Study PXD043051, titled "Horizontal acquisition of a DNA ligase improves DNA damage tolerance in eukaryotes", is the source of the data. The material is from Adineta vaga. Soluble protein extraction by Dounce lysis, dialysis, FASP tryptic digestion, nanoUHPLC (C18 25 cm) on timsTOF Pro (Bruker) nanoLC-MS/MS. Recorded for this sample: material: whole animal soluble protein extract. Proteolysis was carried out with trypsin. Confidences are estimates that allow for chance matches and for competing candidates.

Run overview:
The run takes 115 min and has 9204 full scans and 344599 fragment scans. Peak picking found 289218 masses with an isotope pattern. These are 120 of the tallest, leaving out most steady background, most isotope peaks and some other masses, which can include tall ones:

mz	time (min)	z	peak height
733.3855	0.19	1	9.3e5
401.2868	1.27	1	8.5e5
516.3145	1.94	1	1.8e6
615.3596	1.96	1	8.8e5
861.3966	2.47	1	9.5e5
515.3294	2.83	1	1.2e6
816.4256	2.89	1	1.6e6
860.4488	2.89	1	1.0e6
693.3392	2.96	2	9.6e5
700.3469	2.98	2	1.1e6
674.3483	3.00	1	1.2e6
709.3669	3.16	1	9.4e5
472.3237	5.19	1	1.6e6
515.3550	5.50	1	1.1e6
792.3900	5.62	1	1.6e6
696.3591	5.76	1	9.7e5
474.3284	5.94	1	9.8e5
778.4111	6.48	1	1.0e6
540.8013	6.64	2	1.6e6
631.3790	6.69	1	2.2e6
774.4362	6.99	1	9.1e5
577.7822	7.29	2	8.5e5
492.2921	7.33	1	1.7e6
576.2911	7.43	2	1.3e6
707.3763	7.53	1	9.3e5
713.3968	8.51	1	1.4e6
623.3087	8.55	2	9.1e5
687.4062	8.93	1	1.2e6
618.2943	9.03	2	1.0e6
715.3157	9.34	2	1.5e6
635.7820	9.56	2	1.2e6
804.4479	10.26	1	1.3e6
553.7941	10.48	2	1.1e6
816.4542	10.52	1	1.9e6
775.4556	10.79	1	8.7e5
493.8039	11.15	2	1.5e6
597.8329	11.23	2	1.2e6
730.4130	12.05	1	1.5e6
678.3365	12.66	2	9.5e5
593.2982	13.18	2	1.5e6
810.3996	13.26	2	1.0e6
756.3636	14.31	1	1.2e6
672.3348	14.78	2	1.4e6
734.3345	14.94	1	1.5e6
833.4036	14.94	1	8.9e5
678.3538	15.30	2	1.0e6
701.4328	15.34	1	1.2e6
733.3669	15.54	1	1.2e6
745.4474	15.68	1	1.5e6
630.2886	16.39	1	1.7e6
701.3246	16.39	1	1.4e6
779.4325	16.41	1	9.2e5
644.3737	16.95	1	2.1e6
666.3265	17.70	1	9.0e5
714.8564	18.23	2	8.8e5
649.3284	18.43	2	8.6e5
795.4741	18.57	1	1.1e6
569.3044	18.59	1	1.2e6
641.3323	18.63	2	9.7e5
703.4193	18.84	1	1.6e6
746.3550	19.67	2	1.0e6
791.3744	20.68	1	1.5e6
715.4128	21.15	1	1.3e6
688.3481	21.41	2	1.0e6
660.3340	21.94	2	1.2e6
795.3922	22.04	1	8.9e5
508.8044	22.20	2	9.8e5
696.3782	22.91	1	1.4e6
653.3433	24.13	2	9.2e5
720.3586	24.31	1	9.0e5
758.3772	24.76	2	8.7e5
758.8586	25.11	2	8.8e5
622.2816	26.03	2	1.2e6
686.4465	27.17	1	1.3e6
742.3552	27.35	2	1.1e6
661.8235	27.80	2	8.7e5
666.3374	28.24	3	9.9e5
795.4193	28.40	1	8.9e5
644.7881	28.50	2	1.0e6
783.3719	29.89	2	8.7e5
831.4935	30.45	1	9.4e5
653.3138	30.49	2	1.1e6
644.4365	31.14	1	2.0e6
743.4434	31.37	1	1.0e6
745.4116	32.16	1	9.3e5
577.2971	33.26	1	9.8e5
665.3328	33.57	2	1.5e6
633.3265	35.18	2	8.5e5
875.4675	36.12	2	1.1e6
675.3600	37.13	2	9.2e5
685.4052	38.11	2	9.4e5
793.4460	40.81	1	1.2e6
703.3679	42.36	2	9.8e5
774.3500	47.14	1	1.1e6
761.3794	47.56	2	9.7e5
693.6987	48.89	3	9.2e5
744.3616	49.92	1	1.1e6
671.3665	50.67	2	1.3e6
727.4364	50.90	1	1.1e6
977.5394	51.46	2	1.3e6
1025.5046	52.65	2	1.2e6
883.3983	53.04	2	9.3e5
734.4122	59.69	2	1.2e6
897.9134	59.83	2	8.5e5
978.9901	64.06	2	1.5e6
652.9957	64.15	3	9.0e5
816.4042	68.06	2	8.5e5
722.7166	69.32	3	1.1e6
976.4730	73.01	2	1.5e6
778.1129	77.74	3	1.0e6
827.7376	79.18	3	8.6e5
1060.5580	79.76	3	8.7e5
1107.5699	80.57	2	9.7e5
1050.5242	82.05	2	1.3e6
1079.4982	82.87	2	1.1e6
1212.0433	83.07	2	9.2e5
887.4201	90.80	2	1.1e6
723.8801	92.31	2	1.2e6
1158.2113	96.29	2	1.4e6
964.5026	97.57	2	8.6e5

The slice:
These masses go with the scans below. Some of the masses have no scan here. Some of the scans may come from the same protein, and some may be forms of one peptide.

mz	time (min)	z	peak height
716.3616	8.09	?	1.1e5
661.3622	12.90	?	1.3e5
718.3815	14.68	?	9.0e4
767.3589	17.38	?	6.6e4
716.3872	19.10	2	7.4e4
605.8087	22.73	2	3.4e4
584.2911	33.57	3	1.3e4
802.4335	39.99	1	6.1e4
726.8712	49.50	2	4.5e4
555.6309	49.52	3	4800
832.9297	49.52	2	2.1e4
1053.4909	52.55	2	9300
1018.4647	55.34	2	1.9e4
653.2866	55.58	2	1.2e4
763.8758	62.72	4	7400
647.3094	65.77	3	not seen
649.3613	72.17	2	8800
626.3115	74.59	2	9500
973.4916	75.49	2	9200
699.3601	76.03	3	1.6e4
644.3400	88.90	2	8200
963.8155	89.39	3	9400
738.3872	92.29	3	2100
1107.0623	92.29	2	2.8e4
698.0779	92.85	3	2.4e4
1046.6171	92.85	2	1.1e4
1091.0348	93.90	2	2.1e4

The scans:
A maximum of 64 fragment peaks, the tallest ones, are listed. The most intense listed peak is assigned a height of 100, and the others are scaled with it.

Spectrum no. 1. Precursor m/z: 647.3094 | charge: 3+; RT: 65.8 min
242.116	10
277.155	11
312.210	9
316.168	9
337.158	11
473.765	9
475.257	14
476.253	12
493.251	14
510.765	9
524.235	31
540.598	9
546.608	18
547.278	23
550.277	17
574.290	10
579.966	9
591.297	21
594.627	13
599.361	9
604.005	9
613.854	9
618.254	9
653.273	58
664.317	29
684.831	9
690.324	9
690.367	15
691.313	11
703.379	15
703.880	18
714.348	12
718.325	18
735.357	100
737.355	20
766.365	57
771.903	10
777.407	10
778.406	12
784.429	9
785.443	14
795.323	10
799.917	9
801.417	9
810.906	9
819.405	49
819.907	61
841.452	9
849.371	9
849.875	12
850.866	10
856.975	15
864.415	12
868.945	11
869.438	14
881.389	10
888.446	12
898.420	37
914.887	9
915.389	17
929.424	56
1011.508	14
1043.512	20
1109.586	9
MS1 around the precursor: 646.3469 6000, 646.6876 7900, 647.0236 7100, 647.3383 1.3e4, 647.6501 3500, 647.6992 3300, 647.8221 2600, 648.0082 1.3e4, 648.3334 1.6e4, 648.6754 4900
Assigned peaks: y4 (524.235) | y5 (653.273) | y6 (766.365) | y7 (929.424) | b5 (493.251) | b6 (550.277) | b7 (664.317) | b8 (735.357) | b9 (898.420) | b10 (1011.508) | b8-NH3 (718.325) | b9-NH3 (881.389)
Peptide: AHGNLGNAYLYLEDFDK, confident, 99%
Protein: G-protein-signaling modulator 2 (EDS130_LOCUS30560, A0A815DRJ5, Adineta ricciae)

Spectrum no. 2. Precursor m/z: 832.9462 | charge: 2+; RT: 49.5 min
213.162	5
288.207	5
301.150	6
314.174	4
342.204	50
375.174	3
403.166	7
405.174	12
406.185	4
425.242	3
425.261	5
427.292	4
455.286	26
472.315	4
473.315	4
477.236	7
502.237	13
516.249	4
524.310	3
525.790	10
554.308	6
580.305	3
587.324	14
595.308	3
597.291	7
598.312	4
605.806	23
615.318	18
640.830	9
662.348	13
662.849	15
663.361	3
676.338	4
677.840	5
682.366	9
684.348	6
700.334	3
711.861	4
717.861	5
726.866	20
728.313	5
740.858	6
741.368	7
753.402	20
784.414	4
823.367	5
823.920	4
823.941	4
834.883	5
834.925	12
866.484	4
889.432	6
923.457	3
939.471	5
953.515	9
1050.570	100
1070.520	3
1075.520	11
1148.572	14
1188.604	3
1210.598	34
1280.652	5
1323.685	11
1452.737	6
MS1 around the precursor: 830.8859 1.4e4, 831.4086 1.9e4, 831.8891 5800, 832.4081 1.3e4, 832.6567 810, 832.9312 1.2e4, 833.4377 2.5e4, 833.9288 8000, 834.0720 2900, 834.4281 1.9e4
Assigned peaks: y2 (288.207) | y3 (425.261) | y4 (554.308) | y5 (682.366) | y6 (753.402) | y7 (866.484) | y8 (953.515) | y9 (1050.570) | y9++ (525.790) | y10 (1210.598) | y10++ (605.806) | y11 (1323.685) | y11++ (662.348) | y12 (1452.737) | y12++ (726.866) | b2 (213.162) | b3 (342.204) | b4 (455.286) | b5 (615.318) | y10-NH3++ (597.291) | y12-H2O++ (717.861) | a4 (427.292) | a5 (587.324) | precursor-H2O++ (823.941) | internal-EIC[Carbamidomethyl] (403.166) | internal-IEIC[Carbamidomethyl] (516.249) | y11++ M+1 (662.849)
Peptide: VIEIC[Carbamidomethyl]PSLAQEHLR, confident, 99%
Protein: 5-formyltetrahydrofolate cyclo-ligase (EDS130_LOCUS6903, A0A813VUP9, Adineta ricciae)

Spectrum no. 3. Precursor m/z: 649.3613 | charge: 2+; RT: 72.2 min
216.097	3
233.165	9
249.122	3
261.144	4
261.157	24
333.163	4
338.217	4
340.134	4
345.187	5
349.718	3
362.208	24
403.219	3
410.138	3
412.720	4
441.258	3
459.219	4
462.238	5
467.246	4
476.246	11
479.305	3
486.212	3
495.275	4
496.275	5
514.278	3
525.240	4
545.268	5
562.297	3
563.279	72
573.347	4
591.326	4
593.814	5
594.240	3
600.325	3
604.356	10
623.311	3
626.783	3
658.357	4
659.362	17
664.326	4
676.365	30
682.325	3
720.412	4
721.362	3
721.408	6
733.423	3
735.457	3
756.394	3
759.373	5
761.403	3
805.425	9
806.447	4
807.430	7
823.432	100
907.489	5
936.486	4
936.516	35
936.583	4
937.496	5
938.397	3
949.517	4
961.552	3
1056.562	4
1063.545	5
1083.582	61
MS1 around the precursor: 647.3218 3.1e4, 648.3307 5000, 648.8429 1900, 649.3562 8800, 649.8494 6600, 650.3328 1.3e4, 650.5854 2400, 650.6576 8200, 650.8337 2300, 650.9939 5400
Assigned peaks: y3 (261.157) | y5 (476.246) | y6 (563.279) | y7 (676.365) | y8 (823.432) | y10 (1083.582) | b3 (362.208) | b8 (936.516) | y5-NH3 (459.219) | y6-H2O (545.268) | y7-H2O (658.357) | y8-H2O (805.425) | y8-H2O++ (403.219) | b5-H2O (604.356) | internal-NT (216.097) | internal-FLSN (462.238)
Peptide: TIFIFLSNTGGK, confident, 99%
Protein: Torsin-1A C-terminal domain-containing protein (JYZ213_LOCUS18646, A0A814KJK2, Adineta steineri)

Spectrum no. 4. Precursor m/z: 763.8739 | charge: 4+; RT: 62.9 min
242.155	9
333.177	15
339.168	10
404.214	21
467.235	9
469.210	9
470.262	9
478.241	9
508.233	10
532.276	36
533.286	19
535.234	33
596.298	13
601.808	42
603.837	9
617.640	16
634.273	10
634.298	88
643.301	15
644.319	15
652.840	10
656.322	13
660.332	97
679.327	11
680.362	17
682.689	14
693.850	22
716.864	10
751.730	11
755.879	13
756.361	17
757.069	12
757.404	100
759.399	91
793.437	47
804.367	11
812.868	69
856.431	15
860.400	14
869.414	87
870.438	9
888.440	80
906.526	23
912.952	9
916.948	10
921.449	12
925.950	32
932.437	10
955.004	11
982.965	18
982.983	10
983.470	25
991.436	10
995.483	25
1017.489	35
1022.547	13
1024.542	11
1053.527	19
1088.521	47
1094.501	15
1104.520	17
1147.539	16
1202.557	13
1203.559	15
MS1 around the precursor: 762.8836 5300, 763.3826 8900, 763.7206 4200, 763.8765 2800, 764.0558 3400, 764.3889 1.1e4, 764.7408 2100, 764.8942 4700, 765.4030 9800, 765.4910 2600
Assigned peaks: nothing assigned
Peptide: not identified

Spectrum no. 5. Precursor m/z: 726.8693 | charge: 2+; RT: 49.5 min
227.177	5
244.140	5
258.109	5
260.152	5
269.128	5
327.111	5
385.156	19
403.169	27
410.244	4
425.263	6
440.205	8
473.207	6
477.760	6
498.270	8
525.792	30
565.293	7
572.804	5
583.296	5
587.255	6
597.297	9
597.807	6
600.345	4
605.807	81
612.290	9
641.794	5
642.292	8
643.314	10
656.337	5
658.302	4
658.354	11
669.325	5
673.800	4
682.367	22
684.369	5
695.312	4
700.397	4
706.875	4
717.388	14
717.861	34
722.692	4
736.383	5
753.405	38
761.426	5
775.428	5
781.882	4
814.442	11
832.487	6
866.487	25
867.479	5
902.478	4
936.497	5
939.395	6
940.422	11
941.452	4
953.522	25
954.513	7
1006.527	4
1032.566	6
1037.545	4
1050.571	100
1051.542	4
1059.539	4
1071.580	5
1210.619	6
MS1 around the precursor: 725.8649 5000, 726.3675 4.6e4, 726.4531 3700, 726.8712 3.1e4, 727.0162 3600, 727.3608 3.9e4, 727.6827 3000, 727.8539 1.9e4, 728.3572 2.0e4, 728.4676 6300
Compared with scan 2, the neutral mass is about 212.15 Da lighter. Shared peaks include that scan's y5, y6, y7, y8, y9, y9++, y10 and y10++. Shifted by that mass: that scan's b5 to 403.169 (b3 here).
Assigned peaks: y3 (425.263) | y5 (682.367) | y6 (753.405) | y7 (866.487) | y8 (953.522) | y9 (1050.571) | y9++ (525.792) | y10 (1210.619) | y10++ (605.807) | b3 (403.169) | b5 (587.255) | y6-NH3 (736.383) | y8-NH3 (936.497) | y9-H2O (1032.566) | y10-NH3++ (597.297) | b3-H2O (385.156) | precursor-H2O++ (717.861) | internal-QE (258.109)
Peptide: EIC[Carbamidomethyl]PSLAQEHLR, confident, 99%
Protein: 5-formyltetrahydrofolate cyclo-ligase (EDS130_LOCUS6903, A0A813VUP9, Adineta ricciae)

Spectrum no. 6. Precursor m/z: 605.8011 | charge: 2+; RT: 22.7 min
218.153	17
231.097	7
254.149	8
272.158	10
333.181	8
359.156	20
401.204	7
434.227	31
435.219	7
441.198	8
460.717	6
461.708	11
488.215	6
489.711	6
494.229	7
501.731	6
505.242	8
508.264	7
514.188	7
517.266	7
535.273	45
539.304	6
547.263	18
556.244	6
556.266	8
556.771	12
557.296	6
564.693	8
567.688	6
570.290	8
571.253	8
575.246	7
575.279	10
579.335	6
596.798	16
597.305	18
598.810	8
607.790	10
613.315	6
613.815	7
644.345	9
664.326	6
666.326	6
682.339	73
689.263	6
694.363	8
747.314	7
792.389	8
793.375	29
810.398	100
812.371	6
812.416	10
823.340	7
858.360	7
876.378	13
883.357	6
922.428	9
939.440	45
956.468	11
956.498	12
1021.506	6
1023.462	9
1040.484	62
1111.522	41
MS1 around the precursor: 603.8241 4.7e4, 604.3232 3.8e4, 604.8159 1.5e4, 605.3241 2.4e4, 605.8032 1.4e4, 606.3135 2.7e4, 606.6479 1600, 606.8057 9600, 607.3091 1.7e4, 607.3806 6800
Assigned peaks: y2 (218.153) | y3 (333.181) | y4 (434.227) | y5 (535.273) | y6 (682.339) | y7 (810.398) | y8 (939.440) | y9 (1040.484) | y10 (1111.522) | y10++ (556.266) | b3 (272.158) | b4 (401.204) | y5-H2O (517.266) | y6-H2O (664.326) | y7-H2O (792.389) | y7-NH3 (793.375) | y8-NH3 (922.428) | y8-NH3++ (461.708) | y9-NH3 (1023.462) | y10-H2O++ (547.263) | b3-H2O (254.149) | precursor-H2O++ (596.798) | internal-TE (231.097) | internal-TEQ (359.156) | precursor-H2O++ M+1 (597.305)
Peptide: VATEQFTTDAK, confident, 99%
Protein: Uncharacterized protein (XAT740_LOCUS17559, A0A814MYB7, Adineta ricciae)

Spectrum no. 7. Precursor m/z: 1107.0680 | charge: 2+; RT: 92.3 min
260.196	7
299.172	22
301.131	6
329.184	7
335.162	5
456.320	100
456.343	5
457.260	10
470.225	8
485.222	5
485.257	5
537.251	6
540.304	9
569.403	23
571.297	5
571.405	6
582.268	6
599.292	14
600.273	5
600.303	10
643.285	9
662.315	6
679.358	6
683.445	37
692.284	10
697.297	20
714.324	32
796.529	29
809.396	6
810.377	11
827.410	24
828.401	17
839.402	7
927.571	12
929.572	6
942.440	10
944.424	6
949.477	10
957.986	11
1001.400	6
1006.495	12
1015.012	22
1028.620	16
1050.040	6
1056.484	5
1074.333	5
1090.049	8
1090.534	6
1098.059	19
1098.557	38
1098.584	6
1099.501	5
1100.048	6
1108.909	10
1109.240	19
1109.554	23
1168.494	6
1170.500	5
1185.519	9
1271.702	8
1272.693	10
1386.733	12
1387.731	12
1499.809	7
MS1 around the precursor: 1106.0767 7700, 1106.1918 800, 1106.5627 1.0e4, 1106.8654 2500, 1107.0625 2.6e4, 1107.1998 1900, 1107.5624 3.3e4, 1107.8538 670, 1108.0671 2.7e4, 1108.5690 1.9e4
Assigned peaks: y2 (260.196) | y4 (456.320) | y5 (569.403) | y6 (683.445) | y7 (796.529) | y8 (927.571) | y9 (1028.620) | y11 (1271.702) | y12 (1386.733) | y13 (1499.809) | y16++ (957.986) | y17++ (1015.012) | b3 (299.172) | b4 (485.257) | b5 (599.292) | b6 (714.324) | b7 (827.410) | b8 (942.440) | b9 (1056.484) | b10 (1185.519) | y16-NH3++ (949.477) | y17-NH3++ (1006.495) | b5-NH3 (582.268) | b6-NH3 (697.297) | b7-H2O (809.396) | b7-NH3 (810.377) | b10-NH3 (1168.494) | a4 (457.260) | a5 (571.297) | precursor-H2O++ (1098.059) | precursor-NH3++ (1098.557) | internal-NW (301.131) | y12 M+1 (1387.731)
Peptide: AINWNDIDNETMLNLPVLK, confident, 99%
Protein: 5-formyltetrahydrofolate cyclo-ligase (EDS130_LOCUS6903, A0A813VUP9, Adineta ricciae)

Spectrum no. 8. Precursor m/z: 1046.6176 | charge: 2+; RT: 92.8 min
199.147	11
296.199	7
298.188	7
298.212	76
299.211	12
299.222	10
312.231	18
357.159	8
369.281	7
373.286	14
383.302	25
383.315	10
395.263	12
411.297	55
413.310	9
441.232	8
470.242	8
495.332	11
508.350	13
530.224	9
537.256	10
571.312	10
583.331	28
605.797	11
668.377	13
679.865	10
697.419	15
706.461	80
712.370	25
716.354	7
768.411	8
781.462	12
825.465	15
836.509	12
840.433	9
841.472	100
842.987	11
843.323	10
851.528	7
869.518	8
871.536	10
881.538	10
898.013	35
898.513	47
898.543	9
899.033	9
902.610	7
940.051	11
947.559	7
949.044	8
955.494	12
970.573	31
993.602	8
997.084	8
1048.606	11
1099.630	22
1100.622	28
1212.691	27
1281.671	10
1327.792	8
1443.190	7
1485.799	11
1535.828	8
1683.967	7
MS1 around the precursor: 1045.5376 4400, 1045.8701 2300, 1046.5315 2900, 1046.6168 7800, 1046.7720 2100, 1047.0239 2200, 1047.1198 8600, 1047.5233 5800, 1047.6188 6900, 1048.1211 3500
Assigned peaks: nothing assigned
Peptide: none found

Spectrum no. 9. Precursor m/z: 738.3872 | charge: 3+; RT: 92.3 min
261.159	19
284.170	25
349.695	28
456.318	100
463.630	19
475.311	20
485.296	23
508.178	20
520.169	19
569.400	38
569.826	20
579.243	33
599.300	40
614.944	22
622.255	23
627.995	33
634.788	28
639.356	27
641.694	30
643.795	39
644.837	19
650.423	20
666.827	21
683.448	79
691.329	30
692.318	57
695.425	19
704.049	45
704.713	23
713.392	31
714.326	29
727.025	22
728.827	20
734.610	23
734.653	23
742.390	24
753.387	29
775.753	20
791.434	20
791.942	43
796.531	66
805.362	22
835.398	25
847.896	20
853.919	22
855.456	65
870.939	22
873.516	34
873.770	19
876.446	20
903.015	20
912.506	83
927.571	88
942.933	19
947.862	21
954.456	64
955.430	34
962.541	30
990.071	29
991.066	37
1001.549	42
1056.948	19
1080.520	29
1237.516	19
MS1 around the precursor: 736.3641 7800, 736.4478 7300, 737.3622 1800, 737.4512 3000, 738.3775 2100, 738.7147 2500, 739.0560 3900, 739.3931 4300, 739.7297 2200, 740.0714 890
Same neutral mass as scan 7, in a different charge state and at about the same time. Recurring here: scan 7's b5, b6, y4, y5, y6, y7 and y8.
Assigned peaks: y4 (456.318) | y5 (569.400) | y6 (683.448) | y7 (796.531) | y8 (927.571) | b5 (599.300) | b6 (714.326)
Peptide: AINWNDIDNETMLNLPVLK, probable, 90%
Protein: 5-formyltetrahydrofolate cyclo-ligase (EDS130_LOCUS6903, A0A813VUP9, Adineta ricciae)

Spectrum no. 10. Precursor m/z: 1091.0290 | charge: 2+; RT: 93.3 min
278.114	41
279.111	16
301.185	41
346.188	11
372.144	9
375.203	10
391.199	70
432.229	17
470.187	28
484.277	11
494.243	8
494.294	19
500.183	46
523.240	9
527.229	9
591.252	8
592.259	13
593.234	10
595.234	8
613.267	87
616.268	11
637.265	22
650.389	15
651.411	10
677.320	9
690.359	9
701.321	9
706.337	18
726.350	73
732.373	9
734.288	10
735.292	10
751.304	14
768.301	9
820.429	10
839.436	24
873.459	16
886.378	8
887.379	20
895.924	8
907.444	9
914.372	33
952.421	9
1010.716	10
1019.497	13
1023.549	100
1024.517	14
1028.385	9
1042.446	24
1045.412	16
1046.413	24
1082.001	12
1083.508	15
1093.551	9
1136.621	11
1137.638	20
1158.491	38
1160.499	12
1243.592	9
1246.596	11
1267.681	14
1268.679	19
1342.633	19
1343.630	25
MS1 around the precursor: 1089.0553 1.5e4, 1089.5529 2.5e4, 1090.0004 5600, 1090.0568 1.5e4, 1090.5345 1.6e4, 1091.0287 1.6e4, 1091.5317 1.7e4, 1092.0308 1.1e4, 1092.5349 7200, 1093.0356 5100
Assigned peaks: y4 (494.294) | y6 (650.389) | y9 (1023.549) | y10 (1136.621) | y11 (1267.681) | y16++ (895.924) | b3 (391.199) | b5 (637.265) | b7 (751.304) | b8 (914.372) | b9 (1045.412) | b10 (1158.491) | b7-NH3 (734.288) | b9-NH3 (1028.385) | a8 (886.378) | precursor-H2O++ (1082.001) | internal-GGY (278.114) | internal-FGVA (375.203) | y11 M+1 (1268.679)
Peptide: YQVMDGGYMLPEFGVAYIK, probable, 90%
Protein: Microbial-type PARG catalytic domain-containing protein (EDS130_LOCUS3519, A0A815Y3B5, Adineta ricciae)

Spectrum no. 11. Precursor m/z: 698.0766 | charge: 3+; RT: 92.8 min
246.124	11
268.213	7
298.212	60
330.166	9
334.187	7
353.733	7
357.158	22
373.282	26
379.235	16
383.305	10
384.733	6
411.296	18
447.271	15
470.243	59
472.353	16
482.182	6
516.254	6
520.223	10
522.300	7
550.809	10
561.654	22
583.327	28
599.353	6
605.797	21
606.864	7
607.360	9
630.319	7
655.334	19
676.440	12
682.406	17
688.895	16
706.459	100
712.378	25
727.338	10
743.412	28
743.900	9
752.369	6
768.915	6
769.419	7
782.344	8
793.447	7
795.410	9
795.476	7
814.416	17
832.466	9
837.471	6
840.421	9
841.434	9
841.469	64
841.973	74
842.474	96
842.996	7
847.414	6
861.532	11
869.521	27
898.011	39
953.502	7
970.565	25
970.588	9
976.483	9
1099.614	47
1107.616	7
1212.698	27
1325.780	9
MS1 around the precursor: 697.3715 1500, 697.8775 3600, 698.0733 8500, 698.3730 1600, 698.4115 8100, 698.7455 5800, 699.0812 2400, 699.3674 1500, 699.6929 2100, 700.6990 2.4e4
Assigned peaks: y3 (373.282) | y4 (472.353) | y6 (706.459) | y6++ (353.733) | y7 (869.521) | y9 (1099.614) | y10 (1212.698) | y11 (1325.780) | y12++ (743.412) | y14++ (841.469) | y15++ (898.011) | b3 (298.212) | b4 (411.296) | y14-H2O++ (832.466) | internal-PHV (334.187) | internal-PVC[Carbamidomethyl] (357.158) | internal-PHVL (447.271) | internal-LPVC[Carbamidomethyl] (470.243) | internal-PVC[Carbamidomethyl]LL (583.327) | y14++ M+1 (841.973) | y14++ M+2 (842.474)
Peptide: VVVLPVC[Carbamidomethyl]LLE[Methyl]SYPHVLLK, possible, 50%
Protein: 5-formyltetrahydrofolate cyclo-ligase (EDS130_LOCUS6903, A0A813VUP9, Adineta ricciae), if the peptide is right

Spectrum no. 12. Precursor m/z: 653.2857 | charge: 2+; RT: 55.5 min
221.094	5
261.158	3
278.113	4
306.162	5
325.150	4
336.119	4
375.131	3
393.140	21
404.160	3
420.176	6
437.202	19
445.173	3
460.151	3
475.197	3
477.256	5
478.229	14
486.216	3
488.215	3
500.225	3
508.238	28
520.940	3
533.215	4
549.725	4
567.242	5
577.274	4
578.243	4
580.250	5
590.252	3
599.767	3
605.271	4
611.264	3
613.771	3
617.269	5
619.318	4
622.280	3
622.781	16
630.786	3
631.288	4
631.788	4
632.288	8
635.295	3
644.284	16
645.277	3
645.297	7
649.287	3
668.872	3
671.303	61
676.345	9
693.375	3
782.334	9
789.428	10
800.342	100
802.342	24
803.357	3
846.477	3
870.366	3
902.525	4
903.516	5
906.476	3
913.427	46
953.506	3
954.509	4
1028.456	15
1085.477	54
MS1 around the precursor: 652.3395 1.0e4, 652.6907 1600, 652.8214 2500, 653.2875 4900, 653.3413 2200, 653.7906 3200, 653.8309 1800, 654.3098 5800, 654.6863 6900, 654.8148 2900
Assigned peaks: y2 (306.162) | y3 (437.202) | y4 (508.238) | y5 (671.303) | y6 (800.342) | y7 (913.427) | y8 (1028.456) | y9 (1085.477) | b2 (221.094) | b3 (278.113) | b4 (393.140) | y3-NH3 (420.176) | y6-H2O (782.334) | b4-H2O (375.131) | b5-H2O (488.215) | precursor-H2O++ (644.284) | internal-YGD (336.119)
Peptide: GYGDIEYAMMR, confident, 99%
Protein: 5-formyltetrahydrofolate cyclo-ligase (EDS130_LOCUS6903, A0A813VUP9, Adineta ricciae)

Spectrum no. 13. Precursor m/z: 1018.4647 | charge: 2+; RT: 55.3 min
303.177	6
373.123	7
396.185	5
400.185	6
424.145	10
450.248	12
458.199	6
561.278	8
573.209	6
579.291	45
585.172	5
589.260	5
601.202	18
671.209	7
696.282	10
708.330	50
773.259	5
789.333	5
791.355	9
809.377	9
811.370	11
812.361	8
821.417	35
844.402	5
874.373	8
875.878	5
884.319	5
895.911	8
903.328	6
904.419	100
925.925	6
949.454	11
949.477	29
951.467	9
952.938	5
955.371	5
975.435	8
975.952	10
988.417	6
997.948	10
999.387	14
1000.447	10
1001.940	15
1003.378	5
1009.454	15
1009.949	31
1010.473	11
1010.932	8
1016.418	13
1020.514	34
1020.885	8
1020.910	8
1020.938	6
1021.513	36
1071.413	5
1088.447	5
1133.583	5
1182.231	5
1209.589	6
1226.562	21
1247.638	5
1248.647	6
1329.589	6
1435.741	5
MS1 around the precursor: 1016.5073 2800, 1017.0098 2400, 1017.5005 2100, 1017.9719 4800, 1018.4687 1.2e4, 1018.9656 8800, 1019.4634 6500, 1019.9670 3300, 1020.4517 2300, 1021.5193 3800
Assigned peaks: y2 (303.177) | y3 (450.248) | y4 (579.291) | y5 (708.330) | y6 (821.417) | y7 (949.477) | y8 (1020.514) | y9 (1133.583) | y10 (1247.638) | y12 (1435.741) | y15++ (904.419) | b5 (601.202) | b8 (903.328) | b9 (1016.418) | y4-H2O (561.278) | y15-NH3++ (895.911) | y16-NH3++ (952.938) | b4-NH3 (424.145) | b6-NH3 (671.209) | b9-NH3 (999.387) | a5 (573.209) | a9 (988.417) | precursor-H2O++ (1009.454) | precursor-NH3++ (1009.949) | y10 M+1 (1248.647)
Peptide: NNPDC[Carbamidomethyl]STNLAQLEEFQR, confident, 99%
Protein: 5-formyltetrahydrofolate cyclo-ligase (EDS130_LOCUS6903, A0A813VUP9, Adineta ricciae)

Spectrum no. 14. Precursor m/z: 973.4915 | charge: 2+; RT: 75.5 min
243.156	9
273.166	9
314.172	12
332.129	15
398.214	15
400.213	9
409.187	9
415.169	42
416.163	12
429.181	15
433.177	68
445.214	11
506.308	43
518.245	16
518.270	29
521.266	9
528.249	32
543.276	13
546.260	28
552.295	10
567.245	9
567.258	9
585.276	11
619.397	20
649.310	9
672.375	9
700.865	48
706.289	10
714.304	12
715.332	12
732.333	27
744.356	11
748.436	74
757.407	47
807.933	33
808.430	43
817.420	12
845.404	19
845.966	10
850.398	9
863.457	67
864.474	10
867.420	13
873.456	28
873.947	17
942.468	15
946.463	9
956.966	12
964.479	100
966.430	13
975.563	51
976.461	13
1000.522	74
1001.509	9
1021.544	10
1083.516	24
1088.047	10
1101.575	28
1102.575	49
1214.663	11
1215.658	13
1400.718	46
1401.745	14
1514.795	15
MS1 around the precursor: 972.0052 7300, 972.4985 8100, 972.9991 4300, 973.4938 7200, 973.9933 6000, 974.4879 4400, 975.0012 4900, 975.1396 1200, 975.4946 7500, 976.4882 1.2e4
Assigned peaks: nothing assigned
Peptide: not identified

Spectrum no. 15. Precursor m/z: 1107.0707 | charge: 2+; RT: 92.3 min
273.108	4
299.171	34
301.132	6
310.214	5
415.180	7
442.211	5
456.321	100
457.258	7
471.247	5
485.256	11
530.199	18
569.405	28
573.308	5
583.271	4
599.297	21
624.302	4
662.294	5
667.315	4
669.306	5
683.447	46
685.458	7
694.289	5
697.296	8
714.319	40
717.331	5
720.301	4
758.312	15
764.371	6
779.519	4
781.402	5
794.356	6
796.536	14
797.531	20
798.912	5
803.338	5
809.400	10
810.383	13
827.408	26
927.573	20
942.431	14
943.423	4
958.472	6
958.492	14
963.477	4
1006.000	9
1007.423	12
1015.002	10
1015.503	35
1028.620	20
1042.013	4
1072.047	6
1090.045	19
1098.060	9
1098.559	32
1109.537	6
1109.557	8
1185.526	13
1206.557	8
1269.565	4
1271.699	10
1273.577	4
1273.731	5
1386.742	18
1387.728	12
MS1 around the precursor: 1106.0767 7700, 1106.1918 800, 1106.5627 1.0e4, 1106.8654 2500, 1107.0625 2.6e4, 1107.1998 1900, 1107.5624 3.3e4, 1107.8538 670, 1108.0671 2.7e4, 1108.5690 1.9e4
The same precursor as scan 7 and at about the same time. Recurring here: scan 7's y5, y6, y7, y8, y9, y11, y12 and y17++.
Assigned peaks: y4 (456.321) | y5 (569.405) | y6 (683.447) | y7 (796.536) | y8 (927.573) | y9 (1028.620) | y11 (1271.699) | y12 (1386.742) | y17++ (1015.002) | b3 (299.171) | b4 (485.256) | b5 (599.297) | b6 (714.319) | b7 (827.408) | b8 (942.431) | b10 (1185.526) | y14-H2O++ (798.912) | y17-H2O++ (1006.000) | b6-NH3 (697.296) | b7-H2O (809.400) | b7-NH3 (810.383) | a4 (457.258) | precursor-H2O++ (1098.060) | precursor-NH3++ (1098.559) | internal-NW (301.132) | internal-LPV (310.214) | internal-NWND (530.199)
Peptide: AINWNDIDNETMLNLPVLK, confident, 99%
Protein: 5-formyltetrahydrofolate cyclo-ligase (EDS130_LOCUS6903, A0A813VUP9, Adineta ricciae)

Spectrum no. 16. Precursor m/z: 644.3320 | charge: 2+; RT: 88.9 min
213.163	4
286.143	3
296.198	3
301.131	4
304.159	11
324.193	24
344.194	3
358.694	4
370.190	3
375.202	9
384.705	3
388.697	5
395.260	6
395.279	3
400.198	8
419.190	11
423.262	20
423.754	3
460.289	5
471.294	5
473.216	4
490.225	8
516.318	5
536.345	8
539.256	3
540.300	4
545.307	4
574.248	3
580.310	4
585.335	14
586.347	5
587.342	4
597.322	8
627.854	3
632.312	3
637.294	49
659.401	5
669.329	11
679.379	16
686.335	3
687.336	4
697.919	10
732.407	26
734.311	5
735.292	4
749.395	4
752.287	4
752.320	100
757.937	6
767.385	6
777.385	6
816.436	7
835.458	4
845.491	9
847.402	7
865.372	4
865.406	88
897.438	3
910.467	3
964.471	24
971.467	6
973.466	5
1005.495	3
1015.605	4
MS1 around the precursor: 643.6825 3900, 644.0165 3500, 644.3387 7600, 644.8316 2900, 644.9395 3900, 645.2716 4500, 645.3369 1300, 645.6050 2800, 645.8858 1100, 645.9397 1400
Assigned peaks: y2 (304.159) | y3 (419.190) | y4 (490.225) | y5 (637.294) | y6 (752.320) | y7 (865.406) | y8 (964.471) | b3 (324.193) | b4 (423.262) | b5 (536.345) | y6-H2O (734.311) | y6-NH3 (735.292) | y7-H2O (847.402) | y10-NH3++ (580.310) | a3 (296.198)
Peptide: [Gln->pyro-Glu]-QVIVLDFADER, confident, 99%
Protein: Microbial-type PARG catalytic domain-containing protein (EDS130_LOCUS3519, A0A815Y3B5, Adineta ricciae)

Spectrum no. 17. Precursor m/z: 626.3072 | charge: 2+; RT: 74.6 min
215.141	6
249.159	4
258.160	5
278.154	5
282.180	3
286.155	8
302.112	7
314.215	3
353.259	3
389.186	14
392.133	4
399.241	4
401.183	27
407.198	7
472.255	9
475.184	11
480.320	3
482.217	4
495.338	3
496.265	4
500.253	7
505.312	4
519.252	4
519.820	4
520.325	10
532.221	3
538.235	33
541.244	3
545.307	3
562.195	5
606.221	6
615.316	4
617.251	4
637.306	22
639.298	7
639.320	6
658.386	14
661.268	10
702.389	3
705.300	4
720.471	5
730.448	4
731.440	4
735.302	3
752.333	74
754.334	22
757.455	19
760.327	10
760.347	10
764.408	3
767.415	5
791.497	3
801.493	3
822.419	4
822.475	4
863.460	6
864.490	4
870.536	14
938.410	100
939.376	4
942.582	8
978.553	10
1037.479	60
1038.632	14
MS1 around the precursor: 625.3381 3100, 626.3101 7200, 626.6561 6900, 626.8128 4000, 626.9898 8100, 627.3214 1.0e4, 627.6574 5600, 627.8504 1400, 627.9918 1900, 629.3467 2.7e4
Assigned peaks: y2 (278.154) | y3 (407.198) | y4 (538.235) | y5 (637.306) | y6 (752.333) | y7 (938.410) | y8 (1037.479) | y8++ (519.252) | b2 (215.141) | b5 (615.316) | y3-H2O (389.186) | y6-NH3 (735.302) | internal-VW-CO (258.160) | internal-VW (286.155) | internal-WD (302.112) | internal-MEM (392.133) | internal-LVW (399.241) | internal-VWD (401.183) | internal-DVME (475.184) | internal-VWDV (500.253) | internal-WDVM (532.221)
Peptide: TLVWDVMEMK, confident, 99%
Protein: 5-formyltetrahydrofolate cyclo-ligase (EDS130_LOCUS6903, A0A813VUP9, Adineta ricciae)

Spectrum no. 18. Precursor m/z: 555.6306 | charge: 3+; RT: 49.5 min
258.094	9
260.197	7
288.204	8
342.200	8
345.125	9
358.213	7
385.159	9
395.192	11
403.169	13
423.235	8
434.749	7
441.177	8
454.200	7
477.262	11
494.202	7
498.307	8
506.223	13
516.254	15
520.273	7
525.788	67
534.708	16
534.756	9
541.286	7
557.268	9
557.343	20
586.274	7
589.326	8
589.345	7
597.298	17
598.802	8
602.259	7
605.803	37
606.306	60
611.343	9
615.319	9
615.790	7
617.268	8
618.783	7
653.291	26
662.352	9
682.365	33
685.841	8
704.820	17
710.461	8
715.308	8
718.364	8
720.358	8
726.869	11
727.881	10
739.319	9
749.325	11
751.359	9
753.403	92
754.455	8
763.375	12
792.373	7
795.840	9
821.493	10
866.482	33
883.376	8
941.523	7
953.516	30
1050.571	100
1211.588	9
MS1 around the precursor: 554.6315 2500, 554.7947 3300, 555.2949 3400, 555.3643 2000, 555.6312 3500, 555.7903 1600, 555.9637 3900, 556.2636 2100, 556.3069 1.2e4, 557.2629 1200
The same neutral mass as scan 2, at another charge and at about the same time. Recurring here: that scan's y6, y7, y8, y9, y9++, y10++, y11++ and y12++.
Assigned peaks: y2 (288.204) | y5 (682.365) | y6 (753.403) | y7 (866.482) | y8 (953.516) | y8++ (477.262) | y9 (1050.571) | y9++ (525.788) | y10++ (605.803) | y11++ (662.352) | y12++ (726.869) | b3 (342.200) | b5 (615.319) | internal-C[Carbamidomethyl]PS (345.125) | internal-EIC[Carbamidomethyl] (403.169)
Peptide: VIEIC[Carbamidomethyl]PSLAQEHLR, confident, 99%
Protein: 5-formyltetrahydrofolate cyclo-ligase (EDS130_LOCUS6903, A0A813VUP9, Adineta ricciae)

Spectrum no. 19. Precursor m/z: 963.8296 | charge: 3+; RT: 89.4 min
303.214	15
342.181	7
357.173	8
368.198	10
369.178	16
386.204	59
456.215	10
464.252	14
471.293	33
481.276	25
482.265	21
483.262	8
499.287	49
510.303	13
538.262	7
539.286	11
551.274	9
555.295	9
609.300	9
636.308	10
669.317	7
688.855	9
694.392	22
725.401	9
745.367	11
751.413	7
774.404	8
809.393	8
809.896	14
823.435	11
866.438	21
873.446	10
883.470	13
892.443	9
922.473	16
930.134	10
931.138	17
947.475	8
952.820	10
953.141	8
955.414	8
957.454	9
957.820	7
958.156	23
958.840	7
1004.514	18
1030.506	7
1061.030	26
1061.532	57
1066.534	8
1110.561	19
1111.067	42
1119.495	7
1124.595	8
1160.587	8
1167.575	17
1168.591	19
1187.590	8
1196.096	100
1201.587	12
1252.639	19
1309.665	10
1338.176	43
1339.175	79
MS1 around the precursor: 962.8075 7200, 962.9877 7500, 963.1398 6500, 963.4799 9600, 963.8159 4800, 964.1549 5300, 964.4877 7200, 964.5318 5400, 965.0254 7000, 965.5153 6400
Assigned peaks: y2 (303.214) | y5 (694.392) | y6 (823.435) | y9 (1124.595) | y12++ (745.367) | y13++ (809.393) | y15++ (922.473) | y17++ (1061.030) | y18++ (1110.561) | y19++ (1167.575) | y20++ (1196.096) | y21++ (1252.639) | y22++ (1309.665) | y22+++ (873.446) | y23++ (1338.176) | b4 (386.204) | b5 (499.287) | b9 (883.470) | y20-NH3++ (1187.590) | b4-H2O (368.198) | b4-NH3 (369.178) | b5-H2O (481.276) | b5-NH3 (482.265) | b6-NH3 (539.286) | b8-H2O (751.413) | b9-NH3 (866.438) | a5 (471.293) | precursor-H2O+++ (957.820) | precursor-NH3+++ (958.156) | y13++ M+1 (809.896) | y17++ M+1 (1061.532) | y18++ M+1 (1111.067)
Peptide: TLGNIGNVNYLLQDYSTSIEYLDKR, confident, 99%
Protein: G-protein-signaling modulator 2 (EDS130_LOCUS30560, A0A815DRJ5, Adineta ricciae)

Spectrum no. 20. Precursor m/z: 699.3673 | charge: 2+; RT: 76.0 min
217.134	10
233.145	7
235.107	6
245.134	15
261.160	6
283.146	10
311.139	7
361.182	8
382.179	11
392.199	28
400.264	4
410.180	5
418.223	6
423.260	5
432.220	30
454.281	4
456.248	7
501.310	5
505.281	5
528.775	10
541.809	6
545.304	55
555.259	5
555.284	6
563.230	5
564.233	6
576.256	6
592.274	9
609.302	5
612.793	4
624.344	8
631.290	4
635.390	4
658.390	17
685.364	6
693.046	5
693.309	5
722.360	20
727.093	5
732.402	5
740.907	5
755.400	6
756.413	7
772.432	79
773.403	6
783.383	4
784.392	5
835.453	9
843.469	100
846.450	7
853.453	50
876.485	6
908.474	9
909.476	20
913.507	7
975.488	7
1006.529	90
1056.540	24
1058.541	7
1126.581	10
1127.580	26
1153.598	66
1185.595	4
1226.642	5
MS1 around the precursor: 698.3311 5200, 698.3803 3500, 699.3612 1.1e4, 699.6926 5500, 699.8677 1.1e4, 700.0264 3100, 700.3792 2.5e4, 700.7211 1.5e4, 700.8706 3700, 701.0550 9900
Assigned peaks: y4 (432.220) | y5 (545.304) | y6 (658.390) | y7 (772.432) | y8 (843.469) | y9 (1006.529) | y10 (1153.598) | b2 (245.134) | b3 (392.199) | b4 (555.259) | y7-NH3 (755.400) | a2 (217.134) | internal-YA (235.107) | internal-LF (261.160) | internal-FY-CO (283.146) | internal-FY (311.139)
Peptide: MLFYANLLGGE[Methyl]R, likely, 70%; or MLFYANLLGGER[Methyl], unlikely, 5%
Protein: HECT-type E3 ubiquitin transferase (BJG266_LOCUS2410, A0A813PL22, Adineta steineri), if the peptide is right

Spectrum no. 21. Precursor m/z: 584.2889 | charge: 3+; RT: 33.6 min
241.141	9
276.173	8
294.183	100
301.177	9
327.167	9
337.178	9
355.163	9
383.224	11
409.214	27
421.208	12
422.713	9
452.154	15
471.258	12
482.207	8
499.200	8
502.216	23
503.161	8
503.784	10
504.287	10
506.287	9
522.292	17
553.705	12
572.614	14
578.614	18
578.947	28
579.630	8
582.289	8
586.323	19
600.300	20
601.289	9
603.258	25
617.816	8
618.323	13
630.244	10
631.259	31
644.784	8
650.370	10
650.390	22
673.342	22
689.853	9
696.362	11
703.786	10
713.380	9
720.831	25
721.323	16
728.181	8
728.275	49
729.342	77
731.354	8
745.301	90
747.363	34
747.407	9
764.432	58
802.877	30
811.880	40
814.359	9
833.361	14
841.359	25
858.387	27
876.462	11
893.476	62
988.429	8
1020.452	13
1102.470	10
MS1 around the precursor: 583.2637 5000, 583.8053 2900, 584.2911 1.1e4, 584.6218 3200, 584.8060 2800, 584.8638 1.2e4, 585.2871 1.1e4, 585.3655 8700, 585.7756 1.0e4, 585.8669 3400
Assigned peaks: y2 (294.183) | y3 (409.214) | y4 (522.292) | y5 (650.390) | y6 (764.432) | y7 (893.476) | y8++ (503.784) | y11++ (689.853) | y12++ (747.363) | y13++ (811.880) | b4 (502.216) | b5 (631.259) | b6 (745.301) | b7 (858.387) | b12++ (729.342) | b13++ (802.877) | y2-H2O (276.173) | y4-H2O (504.287) | y6-NH3 (747.407) | b3-H2O (355.163) | b6-NH3 (728.275) | b7-NH3 (841.359) | b12-NH3++ (720.831) | precursor-NH3+++ (578.614) | internal-NKID (471.258) | internal-EDEE (503.161) | precursor-NH3+++ M+1 (578.947)
Peptide: KEDEENLENKIDFK, confident, 99%
Protein: 5-formyltetrahydrofolate cyclo-ligase (EDS130_LOCUS6903, A0A813VUP9, Adineta ricciae)

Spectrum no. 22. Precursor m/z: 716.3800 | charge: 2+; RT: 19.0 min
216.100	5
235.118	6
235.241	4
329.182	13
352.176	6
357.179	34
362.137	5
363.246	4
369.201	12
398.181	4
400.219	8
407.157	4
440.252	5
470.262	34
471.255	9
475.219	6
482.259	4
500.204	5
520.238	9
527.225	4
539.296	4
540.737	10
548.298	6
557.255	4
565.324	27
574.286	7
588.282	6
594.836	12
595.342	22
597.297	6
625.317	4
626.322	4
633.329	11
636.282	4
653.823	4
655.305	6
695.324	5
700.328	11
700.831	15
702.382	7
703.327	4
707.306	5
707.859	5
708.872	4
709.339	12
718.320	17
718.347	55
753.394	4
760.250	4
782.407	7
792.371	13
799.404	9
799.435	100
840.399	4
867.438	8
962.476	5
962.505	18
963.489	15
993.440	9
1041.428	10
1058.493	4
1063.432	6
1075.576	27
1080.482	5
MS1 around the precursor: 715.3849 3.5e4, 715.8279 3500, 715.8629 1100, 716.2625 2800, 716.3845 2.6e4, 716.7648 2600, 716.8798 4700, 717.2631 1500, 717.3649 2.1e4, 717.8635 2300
Assigned peaks: y3 (369.201) | y5 (565.324) | y6 (702.382) | y7 (799.435) | y7++ (400.219) | y8 (962.505) | y9 (1075.576) | y10++ (594.836) | b3 (357.179) | b4 (470.262) | b5 (633.329) | b7 (867.438) | y3-NH3 (352.176) | y5-NH3 (548.298) | y7-NH3 (782.407) | a2 (216.100) | a3 (329.182) | precursor-NH3++ (707.859) | internal-PH (235.118) | internal-YPH (398.181)
Peptide: NEILYPHPVHGR, confident, 99%
Protein: 5-formyltetrahydrofolate cyclo-ligase (EDS130_LOCUS6903, A0A813VUP9, Adineta ricciae)

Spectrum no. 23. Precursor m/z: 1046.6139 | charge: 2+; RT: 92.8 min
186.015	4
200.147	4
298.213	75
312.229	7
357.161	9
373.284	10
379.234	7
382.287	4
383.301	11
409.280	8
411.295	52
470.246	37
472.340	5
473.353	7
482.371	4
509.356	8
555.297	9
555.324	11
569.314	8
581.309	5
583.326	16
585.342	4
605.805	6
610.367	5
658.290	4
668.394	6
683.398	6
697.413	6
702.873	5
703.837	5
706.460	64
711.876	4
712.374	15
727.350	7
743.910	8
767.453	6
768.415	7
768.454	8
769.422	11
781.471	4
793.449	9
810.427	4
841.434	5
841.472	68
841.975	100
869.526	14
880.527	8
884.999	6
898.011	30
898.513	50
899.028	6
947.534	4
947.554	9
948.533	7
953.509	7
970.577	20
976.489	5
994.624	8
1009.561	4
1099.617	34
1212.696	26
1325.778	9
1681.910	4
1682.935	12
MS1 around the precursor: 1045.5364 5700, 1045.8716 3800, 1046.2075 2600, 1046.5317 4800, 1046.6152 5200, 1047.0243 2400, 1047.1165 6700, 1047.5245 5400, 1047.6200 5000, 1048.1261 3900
Assigned peaks: y3 (373.284) | y6 (706.460) | y7 (869.526) | y9 (1099.617) | y10 (1212.696) | y11 (1325.778) | y14 (1681.910) | y14++ (841.472) | y15++ (898.011) | y16++ (947.554) | b3 (298.213) | b4 (411.295) | b7 (767.453) | b8 (880.527) | a4 (383.301) | internal-VVL (312.229) | internal-PVC[Carbamidomethyl] (357.161) | internal-VVLP (409.280) | internal-LPVC[Carbamidomethyl] (470.246) | internal-PVC[Carbamidomethyl]LL (583.326) | y14++ M+1 (841.975) | y15++ M+1 (898.513)
Peptide: VVVLPVC[Carbamidomethyl]LLE[Methyl]SYPHVLLK, unlikely, 30%
Protein: 5-formyltetrahydrofolate cyclo-ligase (EDS130_LOCUS6903, A0A813VUP9, Adineta ricciae), if the peptide is right

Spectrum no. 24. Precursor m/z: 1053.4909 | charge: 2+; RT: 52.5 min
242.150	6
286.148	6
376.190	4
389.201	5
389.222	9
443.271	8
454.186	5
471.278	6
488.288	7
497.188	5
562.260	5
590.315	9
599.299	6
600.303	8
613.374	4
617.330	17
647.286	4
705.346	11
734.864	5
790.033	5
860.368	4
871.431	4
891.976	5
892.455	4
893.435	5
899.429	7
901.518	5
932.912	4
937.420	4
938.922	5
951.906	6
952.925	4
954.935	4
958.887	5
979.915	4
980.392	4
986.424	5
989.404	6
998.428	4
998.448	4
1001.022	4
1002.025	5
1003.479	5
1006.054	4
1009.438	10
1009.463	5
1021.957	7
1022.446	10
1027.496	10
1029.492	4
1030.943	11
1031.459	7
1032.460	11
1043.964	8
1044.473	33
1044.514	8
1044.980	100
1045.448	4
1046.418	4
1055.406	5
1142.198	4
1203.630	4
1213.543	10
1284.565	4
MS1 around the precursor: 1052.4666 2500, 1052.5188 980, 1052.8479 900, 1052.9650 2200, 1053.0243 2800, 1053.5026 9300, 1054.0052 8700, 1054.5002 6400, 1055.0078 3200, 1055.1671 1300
Assigned peaks: y6 (590.315) | y7 (705.346) | y9 (899.429) | y10 (1027.496) | y12 (1213.543) | y17++ (932.912) | b2 (242.150) | b3 (389.222) | b4 (488.288) | b5 (617.330) | b7 (893.435) | y10-H2O (1009.463) | b5-NH3 (600.303) | precursor-H2O++ (1044.473) | precursor-NH3++ (1044.980) | internal-FVE (376.190)
Peptide: QLFVEFEGEQGHDEGGLSK, confident, 99%
Protein: HECT-type E3 ubiquitin transferase (BJG266_LOCUS2410, A0A813PL22, Adineta steineri)

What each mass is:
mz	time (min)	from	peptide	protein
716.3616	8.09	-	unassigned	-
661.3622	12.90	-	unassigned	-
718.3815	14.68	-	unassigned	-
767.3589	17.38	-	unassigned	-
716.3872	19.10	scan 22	NEILYPHPVHGR	5-formyltetrahydrofolate cyclo-ligase (A0A813VUP9)
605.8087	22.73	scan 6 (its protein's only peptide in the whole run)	VATEQFTTDAK	Uncharacterized protein (A0A814MYB7) (rests on one peptide)
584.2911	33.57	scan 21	KEDEENLENKIDFK	5-formyltetrahydrofolate cyclo-ligase (A0A813VUP9)
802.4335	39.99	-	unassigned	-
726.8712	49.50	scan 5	EIC[Carbamidomethyl]PSLAQEHLR	5-formyltetrahydrofolate cyclo-ligase (A0A813VUP9)
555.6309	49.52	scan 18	VIEIC[Carbamidomethyl]PSLAQEHLR	5-formyltetrahydrofolate cyclo-ligase (A0A813VUP9)
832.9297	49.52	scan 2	VIEIC[Carbamidomethyl]PSLAQEHLR	5-formyltetrahydrofolate cyclo-ligase (A0A813VUP9)
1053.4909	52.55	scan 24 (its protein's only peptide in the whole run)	QLFVEFEGEQGHDEGGLSK	HECT-type E3 ubiquitin transferase (A0A813PL22) (rests on one peptide)
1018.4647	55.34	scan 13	NNPDC[Carbamidomethyl]STNLAQLEEFQR	5-formyltetrahydrofolate cyclo-ligase (A0A813VUP9)
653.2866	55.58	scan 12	GYGDIEYAMMR	5-formyltetrahydrofolate cyclo-ligase (A0A813VUP9)
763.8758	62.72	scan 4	unassigned	-
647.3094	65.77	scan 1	AHGNLGNAYLYLEDFDK	G-protein-signaling modulator 2 (A0A815DRJ5)
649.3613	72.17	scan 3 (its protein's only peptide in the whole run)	TIFIFLSNTGGK	Torsin-1A C-terminal domain-containing protein (A0A814KJK2) (rests on one peptide)
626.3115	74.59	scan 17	TLVWDVMEMK	5-formyltetrahydrofolate cyclo-ligase (A0A813VUP9)
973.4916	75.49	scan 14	unassigned	-
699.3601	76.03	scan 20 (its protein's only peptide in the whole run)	MLFYANLLGGE[Methyl]R (uncertain)	HECT-type E3 ubiquitin transferase (A0A813PL22), if the peptide is right (rests on one peptide)
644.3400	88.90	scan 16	[Gln->pyro-Glu]-QVIVLDFADER	Microbial-type PARG catalytic domain-containing protein (A0A815Y3B5)
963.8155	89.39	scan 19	TLGNIGNVNYLLQDYSTSIEYLDKR	G-protein-signaling modulator 2 (A0A815DRJ5)
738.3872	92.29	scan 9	AINWNDIDNETMLNLPVLK	5-formyltetrahydrofolate cyclo-ligase (A0A813VUP9)
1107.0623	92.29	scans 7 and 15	AINWNDIDNETMLNLPVLK	5-formyltetrahydrofolate cyclo-ligase (A0A813VUP9)
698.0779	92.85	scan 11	VVVLPVC[Carbamidomethyl]LLE[Methyl]SYPHVLLK (uncertain)	5-formyltetrahydrofolate cyclo-ligase (A0A813VUP9), if the peptide is right
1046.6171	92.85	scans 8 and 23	VVVLPVC[Carbamidomethyl]LLE[Methyl]SYPHVLLK (only a guess)	5-formyltetrahydrofolate cyclo-ligase (A0A813VUP9), if the peptide is right
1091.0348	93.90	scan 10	YQVMDGGYMLPEFGVAYIK	Microbial-type PARG catalytic domain-containing protein (A0A815Y3B5)

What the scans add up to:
- Scans 1 and 19: 2 peptides of G-protein-signaling modulator 2 (EDS130_LOCUS30560, A0A815DRJ5, Adineta ricciae). These scans cover residues 99-123 and 139-155 of its 578 residues.
- Scans 2, 5, 7, 9, 12, 13, 15, 17, 18, 21 and 22: 8 peptides of 5-formyltetrahydrofolate cyclo-ligase (EDS130_LOCUS6903, A0A813VUP9, Adineta ricciae). These scans cover residues 92-105, 253-274, 280-296, 299-312, 396-406 and 463-481 of its 513 residues. Scans 11 and 23 may belong here too.
- Scans 10 and 16: 2 peptides of Microbial-type PARG catalytic domain-containing protein (EDS130_LOCUS3519, A0A815Y3B5, Adineta ricciae). These scans cover residues 231-241 and 273-291 of its 442 residues.